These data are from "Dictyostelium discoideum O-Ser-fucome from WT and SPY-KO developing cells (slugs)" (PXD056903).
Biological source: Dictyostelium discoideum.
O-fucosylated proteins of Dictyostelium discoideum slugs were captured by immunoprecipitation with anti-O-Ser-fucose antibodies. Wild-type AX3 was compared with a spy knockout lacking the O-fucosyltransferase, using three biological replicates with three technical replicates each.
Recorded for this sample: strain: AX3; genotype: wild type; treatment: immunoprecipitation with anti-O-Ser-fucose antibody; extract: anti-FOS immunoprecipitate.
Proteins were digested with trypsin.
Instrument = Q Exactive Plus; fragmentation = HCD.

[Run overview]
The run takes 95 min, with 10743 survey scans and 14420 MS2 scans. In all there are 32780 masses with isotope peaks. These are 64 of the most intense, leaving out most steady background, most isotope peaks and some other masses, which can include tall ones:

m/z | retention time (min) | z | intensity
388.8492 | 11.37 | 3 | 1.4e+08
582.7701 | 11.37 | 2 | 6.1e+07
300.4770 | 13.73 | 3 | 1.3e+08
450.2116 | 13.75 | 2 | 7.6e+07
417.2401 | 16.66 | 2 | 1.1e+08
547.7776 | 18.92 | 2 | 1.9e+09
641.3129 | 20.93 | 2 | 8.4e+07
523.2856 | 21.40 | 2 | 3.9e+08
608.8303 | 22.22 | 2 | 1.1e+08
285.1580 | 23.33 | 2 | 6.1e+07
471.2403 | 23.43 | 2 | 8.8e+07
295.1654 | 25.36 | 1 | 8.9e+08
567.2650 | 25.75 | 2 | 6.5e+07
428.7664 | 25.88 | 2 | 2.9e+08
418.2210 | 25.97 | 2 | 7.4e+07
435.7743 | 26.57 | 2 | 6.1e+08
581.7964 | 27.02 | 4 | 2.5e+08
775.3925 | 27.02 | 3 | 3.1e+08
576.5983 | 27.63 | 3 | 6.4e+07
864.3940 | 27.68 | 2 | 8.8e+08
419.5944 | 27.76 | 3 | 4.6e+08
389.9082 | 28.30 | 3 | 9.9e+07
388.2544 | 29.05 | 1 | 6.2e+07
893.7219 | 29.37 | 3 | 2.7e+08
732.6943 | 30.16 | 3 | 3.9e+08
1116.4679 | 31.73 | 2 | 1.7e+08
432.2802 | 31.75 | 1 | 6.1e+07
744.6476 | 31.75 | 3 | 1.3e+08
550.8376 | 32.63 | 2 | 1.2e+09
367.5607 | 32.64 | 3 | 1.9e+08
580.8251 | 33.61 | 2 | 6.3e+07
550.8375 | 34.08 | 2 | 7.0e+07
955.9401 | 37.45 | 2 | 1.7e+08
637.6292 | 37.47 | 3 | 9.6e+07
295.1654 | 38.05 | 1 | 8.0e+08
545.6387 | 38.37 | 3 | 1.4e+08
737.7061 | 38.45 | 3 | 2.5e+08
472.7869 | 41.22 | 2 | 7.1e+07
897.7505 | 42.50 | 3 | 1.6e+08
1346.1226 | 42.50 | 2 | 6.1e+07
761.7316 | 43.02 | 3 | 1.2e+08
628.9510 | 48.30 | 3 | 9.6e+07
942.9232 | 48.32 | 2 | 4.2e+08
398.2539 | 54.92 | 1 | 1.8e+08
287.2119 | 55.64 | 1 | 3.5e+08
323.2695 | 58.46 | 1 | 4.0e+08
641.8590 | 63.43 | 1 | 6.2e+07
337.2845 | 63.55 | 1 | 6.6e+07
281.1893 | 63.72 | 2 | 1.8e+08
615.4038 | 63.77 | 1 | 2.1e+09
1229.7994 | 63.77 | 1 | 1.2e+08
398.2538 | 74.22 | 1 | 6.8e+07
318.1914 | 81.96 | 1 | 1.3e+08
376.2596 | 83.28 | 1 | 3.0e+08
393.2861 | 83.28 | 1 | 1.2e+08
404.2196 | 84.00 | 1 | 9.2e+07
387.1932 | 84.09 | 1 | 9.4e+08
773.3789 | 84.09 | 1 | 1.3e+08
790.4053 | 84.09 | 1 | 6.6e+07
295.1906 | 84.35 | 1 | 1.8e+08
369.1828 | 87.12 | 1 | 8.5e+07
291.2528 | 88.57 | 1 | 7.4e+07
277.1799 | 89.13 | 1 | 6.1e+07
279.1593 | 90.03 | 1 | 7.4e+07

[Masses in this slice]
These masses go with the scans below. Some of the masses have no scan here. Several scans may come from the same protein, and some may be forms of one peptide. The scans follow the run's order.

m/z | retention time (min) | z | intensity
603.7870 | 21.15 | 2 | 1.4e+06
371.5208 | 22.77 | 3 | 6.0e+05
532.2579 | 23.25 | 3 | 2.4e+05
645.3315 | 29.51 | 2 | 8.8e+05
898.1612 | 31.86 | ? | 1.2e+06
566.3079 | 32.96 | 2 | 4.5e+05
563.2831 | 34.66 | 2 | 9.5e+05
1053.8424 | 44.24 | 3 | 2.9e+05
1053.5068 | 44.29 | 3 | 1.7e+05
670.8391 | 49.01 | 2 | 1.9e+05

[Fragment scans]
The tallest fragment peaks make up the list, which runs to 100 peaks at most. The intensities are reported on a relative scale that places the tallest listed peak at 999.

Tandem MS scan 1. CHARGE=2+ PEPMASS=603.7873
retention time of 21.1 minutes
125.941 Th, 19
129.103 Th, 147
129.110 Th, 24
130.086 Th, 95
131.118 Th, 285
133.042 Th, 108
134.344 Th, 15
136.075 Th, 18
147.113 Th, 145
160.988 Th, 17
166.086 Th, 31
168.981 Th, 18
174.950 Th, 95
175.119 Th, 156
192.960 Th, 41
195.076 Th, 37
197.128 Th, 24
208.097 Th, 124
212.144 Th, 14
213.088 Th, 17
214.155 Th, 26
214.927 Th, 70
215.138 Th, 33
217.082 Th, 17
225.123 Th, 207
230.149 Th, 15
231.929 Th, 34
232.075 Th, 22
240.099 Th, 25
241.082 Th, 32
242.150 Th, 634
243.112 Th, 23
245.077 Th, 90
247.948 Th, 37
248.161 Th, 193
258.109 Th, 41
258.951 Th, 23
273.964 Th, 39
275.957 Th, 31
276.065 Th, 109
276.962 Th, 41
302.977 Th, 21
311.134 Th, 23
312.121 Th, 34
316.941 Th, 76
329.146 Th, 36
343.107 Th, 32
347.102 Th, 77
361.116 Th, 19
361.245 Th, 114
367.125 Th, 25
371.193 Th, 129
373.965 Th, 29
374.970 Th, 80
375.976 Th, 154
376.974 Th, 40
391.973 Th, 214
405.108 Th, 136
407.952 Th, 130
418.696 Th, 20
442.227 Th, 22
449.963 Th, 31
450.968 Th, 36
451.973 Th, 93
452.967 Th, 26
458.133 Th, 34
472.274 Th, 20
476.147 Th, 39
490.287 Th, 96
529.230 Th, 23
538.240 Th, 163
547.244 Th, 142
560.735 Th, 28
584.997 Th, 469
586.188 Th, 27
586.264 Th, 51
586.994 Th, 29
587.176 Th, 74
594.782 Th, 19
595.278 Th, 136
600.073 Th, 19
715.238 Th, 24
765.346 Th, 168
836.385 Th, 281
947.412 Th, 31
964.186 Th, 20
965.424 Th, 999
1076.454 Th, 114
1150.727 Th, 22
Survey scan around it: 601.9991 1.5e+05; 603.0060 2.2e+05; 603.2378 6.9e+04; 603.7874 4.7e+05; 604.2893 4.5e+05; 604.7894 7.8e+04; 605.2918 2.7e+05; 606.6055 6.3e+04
Suggested sequence: IQEAC[Carbamidomethyl]DELTK (confident)
Assigned peaks: 965.424 is y8; 242.150 is b2; 836.385 is y7; 225.123 is b2-NH3; 248.161 is y2; 765.346 is y6; 538.240 is y9-H2O^2; 129.103 is y1-H2O; 147.113 is y1; 547.244 is y9^2; 405.108 is int(C[Carbamidomethyl]DE); 595.278 is p-NH3^2; 371.193 is b3; 361.245 is y3; 1076.454 is y9-NH3; 276.065 is int(C[Carbamidomethyl]D); 133.042 is immonium C(cam); 490.287 is y4; 130.086 is y1-NH3; 245.077 is int(DE); 347.102 is int(AC[Carbamidomethyl]D); 258.109 is int(QE); 476.147 is int(EAC[Carbamidomethyl]D); 329.146 is int(QEA); 215.138 is int(LT); 343.107 is int(EAC[Carbamidomethyl]-H2O); 947.412 is y8-H2O; 214.155 is a2; 240.099 is int(QE-H2O); 197.128 is int(LT-H2O); 311.134 is int(QEA-H2O); 232.075 is int(AC[Carbamidomethyl]); 442.227 is b4; 472.274 is y4-H2O; 418.696 is y7^2; 594.782 is p-H2O^2; 361.116 is int(EAC[Carbamidomethyl]); 217.082 is int(DE-CO); 230.149 is y2-H2O

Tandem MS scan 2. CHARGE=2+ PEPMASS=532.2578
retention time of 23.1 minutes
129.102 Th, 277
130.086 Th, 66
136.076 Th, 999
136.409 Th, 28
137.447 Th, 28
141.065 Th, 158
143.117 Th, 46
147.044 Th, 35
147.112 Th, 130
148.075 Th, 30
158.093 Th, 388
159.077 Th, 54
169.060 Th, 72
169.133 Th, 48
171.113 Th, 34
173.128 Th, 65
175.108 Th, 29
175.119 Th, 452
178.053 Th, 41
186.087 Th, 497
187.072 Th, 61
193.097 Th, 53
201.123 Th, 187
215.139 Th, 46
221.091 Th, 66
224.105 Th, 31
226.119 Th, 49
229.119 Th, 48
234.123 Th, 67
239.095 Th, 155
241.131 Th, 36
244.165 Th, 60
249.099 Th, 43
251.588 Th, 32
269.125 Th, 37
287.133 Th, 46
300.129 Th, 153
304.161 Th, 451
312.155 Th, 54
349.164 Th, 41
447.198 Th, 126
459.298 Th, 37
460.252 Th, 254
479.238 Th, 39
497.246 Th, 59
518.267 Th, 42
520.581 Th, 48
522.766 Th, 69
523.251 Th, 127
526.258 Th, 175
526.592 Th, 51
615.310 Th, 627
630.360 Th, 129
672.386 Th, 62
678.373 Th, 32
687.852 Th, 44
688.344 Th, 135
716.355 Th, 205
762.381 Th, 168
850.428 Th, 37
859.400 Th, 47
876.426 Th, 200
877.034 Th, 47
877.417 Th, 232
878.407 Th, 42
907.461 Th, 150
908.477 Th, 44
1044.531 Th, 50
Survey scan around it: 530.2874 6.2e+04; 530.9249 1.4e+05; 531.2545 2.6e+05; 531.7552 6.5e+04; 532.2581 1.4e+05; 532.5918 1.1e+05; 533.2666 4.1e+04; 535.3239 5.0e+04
Suggested sequence: unidentified
Seems to contain ions of: NANFPVDER, 2+, precursor 531.26. Ions: 175.119 is y1; 186.087 is b2; 300.129 is b3; 304.161 is y2; 447.198 is b4; 615.310 is y5; 762.381 is y6; 876.426 is y7

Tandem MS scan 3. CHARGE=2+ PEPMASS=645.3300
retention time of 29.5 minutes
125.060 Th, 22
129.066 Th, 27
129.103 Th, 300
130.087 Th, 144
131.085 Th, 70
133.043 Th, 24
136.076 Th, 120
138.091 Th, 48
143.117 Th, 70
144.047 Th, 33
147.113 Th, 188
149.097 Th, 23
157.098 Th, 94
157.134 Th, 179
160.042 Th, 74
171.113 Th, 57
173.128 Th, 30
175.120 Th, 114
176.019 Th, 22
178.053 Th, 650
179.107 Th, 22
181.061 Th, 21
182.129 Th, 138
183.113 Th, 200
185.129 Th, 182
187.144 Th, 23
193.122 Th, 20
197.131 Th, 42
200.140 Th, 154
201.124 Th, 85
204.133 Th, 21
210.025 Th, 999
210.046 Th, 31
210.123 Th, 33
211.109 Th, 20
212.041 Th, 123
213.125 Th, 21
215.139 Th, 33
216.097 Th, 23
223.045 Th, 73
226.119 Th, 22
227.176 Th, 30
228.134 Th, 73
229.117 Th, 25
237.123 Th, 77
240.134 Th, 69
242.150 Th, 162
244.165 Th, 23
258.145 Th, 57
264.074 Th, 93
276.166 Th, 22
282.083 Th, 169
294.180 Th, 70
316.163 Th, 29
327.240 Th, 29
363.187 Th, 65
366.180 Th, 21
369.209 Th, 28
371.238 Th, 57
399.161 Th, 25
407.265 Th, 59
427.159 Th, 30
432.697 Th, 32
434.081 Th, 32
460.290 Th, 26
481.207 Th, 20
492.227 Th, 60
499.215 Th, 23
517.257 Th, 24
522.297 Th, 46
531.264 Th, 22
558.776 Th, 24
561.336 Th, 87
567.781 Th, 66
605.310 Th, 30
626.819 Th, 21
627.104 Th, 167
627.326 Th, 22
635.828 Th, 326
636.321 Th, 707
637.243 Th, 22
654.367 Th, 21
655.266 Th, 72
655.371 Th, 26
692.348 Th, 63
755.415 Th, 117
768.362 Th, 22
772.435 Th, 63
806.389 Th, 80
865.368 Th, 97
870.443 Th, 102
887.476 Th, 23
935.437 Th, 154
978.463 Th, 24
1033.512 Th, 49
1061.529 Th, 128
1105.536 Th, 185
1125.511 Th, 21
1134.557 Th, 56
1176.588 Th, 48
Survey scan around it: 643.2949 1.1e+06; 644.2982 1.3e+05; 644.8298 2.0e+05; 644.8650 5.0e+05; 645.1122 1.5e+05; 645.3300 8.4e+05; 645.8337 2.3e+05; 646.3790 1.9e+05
Suggested sequence: LAGLENSLESEK (confident)
Assigned peaks: 636.321 is p-H2O^2; 129.103 is y1-H2O; 147.113 is y1; 1105.536 is y10; 185.129 is b2; 157.134 is a2; 242.150 is b3; 935.437 is y8; 130.087 is y1-NH3; 806.389 is y7; 363.187 is y3; 692.348 is y6; 492.227 is y4; 258.145 is y2-H2O; 1176.588 is y11; 605.310 is y5

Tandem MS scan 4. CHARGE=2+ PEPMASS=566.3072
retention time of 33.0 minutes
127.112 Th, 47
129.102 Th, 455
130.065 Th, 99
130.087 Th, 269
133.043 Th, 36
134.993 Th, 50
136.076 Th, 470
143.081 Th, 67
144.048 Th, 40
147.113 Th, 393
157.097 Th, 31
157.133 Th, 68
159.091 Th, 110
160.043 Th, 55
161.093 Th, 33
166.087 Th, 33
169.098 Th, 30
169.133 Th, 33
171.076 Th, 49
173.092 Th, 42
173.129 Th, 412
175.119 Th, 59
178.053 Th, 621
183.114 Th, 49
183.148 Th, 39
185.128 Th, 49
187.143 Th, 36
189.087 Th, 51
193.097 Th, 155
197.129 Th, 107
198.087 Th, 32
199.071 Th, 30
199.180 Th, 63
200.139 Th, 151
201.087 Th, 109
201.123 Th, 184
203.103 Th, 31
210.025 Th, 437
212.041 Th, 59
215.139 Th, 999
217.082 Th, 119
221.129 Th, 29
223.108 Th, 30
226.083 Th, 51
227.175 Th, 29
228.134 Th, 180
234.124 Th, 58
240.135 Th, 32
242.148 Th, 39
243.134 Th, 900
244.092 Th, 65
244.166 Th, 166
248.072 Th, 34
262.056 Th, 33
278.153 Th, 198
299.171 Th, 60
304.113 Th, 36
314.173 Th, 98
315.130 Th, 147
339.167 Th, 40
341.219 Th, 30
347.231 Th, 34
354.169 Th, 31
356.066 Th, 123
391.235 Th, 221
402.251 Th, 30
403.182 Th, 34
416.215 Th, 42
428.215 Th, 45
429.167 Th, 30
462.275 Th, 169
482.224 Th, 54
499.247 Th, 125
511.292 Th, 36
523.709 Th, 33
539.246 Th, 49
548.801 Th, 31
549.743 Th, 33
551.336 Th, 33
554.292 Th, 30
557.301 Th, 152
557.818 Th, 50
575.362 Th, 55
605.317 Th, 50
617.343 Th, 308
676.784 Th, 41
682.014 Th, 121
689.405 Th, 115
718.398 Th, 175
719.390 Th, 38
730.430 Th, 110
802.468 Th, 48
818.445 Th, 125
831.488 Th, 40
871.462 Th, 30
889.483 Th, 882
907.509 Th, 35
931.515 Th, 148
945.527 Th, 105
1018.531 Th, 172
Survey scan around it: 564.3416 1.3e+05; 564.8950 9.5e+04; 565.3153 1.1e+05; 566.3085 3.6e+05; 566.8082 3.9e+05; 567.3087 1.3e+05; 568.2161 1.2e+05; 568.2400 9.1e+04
Suggested sequence: LEAENLAIMK (confident)
Assigned peaks: 215.139 is a2; 243.134 is b2; 889.483 is y8; 129.102 is y1-H2O; 147.113 is y1; 130.087 is y1-NH3; 391.235 is y3; 278.153 is y2; 1018.531 is y9; 462.275 is y4; 557.301 is p-H2O^2; 315.130 is int(AEN); 818.445 is y7; 689.405 is y6; 314.173 is b3; 299.171 is int(NLA); 575.362 is y5; 539.246 is b5-H2O; 428.215 is int(AENL)

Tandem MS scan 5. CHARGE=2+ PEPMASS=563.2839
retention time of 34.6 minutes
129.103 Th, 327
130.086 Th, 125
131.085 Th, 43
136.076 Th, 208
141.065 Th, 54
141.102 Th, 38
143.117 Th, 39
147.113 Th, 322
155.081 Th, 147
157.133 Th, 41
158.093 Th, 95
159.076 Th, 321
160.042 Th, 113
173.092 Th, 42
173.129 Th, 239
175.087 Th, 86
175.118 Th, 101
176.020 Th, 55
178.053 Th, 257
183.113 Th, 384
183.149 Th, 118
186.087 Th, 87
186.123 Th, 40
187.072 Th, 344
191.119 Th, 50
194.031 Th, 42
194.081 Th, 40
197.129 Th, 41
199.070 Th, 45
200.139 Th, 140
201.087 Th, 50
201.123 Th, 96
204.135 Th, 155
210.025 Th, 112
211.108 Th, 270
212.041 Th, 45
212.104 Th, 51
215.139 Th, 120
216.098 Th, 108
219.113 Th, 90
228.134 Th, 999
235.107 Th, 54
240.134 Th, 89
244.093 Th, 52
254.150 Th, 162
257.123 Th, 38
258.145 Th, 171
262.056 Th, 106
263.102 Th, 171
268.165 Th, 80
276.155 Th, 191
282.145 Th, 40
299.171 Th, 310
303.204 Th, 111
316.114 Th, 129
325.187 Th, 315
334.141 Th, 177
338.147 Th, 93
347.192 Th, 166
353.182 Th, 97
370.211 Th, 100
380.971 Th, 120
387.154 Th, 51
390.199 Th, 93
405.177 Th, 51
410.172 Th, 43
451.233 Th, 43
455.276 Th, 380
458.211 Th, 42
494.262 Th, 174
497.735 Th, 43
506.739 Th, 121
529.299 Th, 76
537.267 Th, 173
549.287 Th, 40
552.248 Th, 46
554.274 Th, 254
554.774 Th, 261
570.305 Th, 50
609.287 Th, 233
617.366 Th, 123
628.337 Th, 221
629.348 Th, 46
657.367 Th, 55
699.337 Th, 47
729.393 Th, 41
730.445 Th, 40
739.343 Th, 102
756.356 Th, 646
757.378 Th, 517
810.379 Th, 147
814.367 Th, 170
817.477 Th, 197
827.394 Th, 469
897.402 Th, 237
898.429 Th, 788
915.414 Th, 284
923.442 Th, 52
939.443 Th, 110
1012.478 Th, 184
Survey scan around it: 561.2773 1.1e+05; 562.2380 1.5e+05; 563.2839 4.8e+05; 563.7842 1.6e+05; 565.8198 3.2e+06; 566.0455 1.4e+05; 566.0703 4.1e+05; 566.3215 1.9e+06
Suggested sequence: LNAAFDFAEK (confident)
Assigned peaks: 228.134 is b2; 898.429 is y8; 756.356 is y6; 827.394 is y7; 129.103 is y1-H2O; 147.113 is y1; 299.171 is b3; 211.108 is b2-NH3; 554.774 is p-NH3^2; 554.274 is p-H2O^2; 609.287 is y5; 276.155 is y2; 1012.478 is y9; 334.141 is int(AFD); 494.262 is y4; 263.102 is int(FD); 258.145 is y2-H2O; 347.192 is y3; 200.139 is a2; 130.086 is y1-NH3; 506.739 is y9^2; 370.211 is b4; 353.182 is b4-NH3; 158.093 is int(NA-CO); 219.113 is int(AF); 186.087 is int(NA); 235.107 is int(FD-CO); 405.177 is int(AAFD); 191.119 is int(AF-CO); 201.087 is int(AE); 497.735 is y9-H2O^2; 410.172 is int(FDF); 173.092 is int(AE-CO); 282.145 is b3-NH3; 257.123 is int(NAA)

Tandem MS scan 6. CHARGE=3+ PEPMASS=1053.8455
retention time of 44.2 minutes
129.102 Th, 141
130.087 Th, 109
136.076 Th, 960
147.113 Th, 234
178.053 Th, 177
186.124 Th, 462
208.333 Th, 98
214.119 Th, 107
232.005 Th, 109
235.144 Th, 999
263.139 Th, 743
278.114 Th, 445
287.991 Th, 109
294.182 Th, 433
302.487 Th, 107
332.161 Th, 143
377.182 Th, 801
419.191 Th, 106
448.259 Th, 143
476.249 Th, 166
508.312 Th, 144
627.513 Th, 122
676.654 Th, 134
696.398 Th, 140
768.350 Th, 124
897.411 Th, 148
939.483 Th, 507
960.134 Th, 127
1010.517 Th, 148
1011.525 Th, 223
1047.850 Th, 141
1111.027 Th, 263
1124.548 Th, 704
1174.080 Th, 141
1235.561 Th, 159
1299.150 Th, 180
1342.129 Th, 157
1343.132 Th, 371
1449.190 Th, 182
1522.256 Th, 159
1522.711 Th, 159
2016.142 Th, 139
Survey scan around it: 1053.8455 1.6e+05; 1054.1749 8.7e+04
Suggested sequence: VYNVSSYVSSHPGGDMILQNAGGESTTLFK at M+1 (fairly confident)
Assigned peaks: 235.144 is a2; 136.076 is immonium Y; 377.182 is b3; 263.139 is b2; 1124.548 is y11; 939.483 is y9; 186.124 is int(NV-CO); 278.114 is int(YN); 294.182 is y2; 147.113 is y1; 1011.525 is y10 13C; 476.249 is b4; 1342.129 is y26^2; 897.411 is b17^2; 1010.517 is y10; 508.312 is y4; 448.259 is a4; 129.102 is y1-H2O; 696.398 is y6; 130.087 is y1-NH3; 214.119 is int(NV)

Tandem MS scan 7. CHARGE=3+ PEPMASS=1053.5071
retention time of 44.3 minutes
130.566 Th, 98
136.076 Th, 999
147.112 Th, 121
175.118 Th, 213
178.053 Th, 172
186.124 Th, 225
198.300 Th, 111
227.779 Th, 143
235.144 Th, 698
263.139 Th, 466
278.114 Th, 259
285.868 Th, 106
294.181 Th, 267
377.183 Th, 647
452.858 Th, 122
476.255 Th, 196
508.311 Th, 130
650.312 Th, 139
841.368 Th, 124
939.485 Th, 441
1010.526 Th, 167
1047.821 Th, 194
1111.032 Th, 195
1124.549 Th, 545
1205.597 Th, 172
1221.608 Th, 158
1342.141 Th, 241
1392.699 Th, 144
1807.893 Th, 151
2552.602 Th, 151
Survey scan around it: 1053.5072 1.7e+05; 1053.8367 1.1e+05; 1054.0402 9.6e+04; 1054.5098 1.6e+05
Suggested sequence: VYNVSSYVSSHPGGDMILQNAGGESTTLFK (fairly confident)
Assigned peaks: 136.076 is immonium Y; 235.144 is a2; 377.183 is b3; 1124.549 is y11; 263.139 is b2; 939.485 is y9; 294.181 is y2; 278.114 is int(YN); 1342.141 is y26^2; 476.255 is b4; 1047.821 is p-NH3^3; 1010.526 is y10; 650.312 is b6; 508.311 is y4; 147.112 is y1

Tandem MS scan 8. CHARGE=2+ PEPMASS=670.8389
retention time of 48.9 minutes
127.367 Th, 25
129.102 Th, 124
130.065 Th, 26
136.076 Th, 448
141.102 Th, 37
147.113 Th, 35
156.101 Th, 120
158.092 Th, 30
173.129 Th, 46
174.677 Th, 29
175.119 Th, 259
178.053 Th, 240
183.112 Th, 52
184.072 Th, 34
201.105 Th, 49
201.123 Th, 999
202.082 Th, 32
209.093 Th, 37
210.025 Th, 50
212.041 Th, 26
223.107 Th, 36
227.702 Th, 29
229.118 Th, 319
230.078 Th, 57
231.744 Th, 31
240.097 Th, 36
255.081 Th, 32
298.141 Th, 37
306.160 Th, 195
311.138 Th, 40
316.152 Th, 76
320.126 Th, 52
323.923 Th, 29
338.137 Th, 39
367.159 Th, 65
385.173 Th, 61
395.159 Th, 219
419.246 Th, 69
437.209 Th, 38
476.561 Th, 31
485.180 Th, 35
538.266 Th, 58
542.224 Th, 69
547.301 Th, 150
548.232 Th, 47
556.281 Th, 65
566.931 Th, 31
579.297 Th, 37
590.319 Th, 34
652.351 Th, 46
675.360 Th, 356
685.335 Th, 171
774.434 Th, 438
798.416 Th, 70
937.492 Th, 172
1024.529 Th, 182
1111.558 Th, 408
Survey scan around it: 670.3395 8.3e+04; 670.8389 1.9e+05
Suggested sequence: unassigned

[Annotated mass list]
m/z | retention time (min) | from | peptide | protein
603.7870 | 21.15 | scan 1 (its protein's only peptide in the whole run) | IQEAC[Carbamidomethyl]DELTK | arfA (rests on one peptide)
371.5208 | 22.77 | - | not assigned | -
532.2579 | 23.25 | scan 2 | not assigned | -
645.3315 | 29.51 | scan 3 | LAGLENSLESEK | ctxA
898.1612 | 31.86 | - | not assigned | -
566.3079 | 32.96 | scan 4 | LEAENLAIMK | ctxA
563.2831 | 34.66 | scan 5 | LNAAFDFAEK | ctxA (or a close relative)
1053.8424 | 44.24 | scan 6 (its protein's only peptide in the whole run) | VYNVSSYVSSHPGGDMILQNAGGESTTLFK at M+1 | Cytochrome b5 domain-containing protein (Q55C71) (rests on one peptide)
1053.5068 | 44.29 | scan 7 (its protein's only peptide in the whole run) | VYNVSSYVSSHPGGDMILQNAGGESTTLFK | Cytochrome b5 domain-containing protein (Q55C71) (rests on one peptide)
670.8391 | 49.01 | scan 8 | not assigned | -

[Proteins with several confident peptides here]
- Scans 3, 4 and 5: 3 peptides of Cortexillin-1 (ctxA, Q54HG2). These scans cover residues 185-194, 248-259 and 414-423 of its 444 residues. 1 of the peptides could also come from a close relative.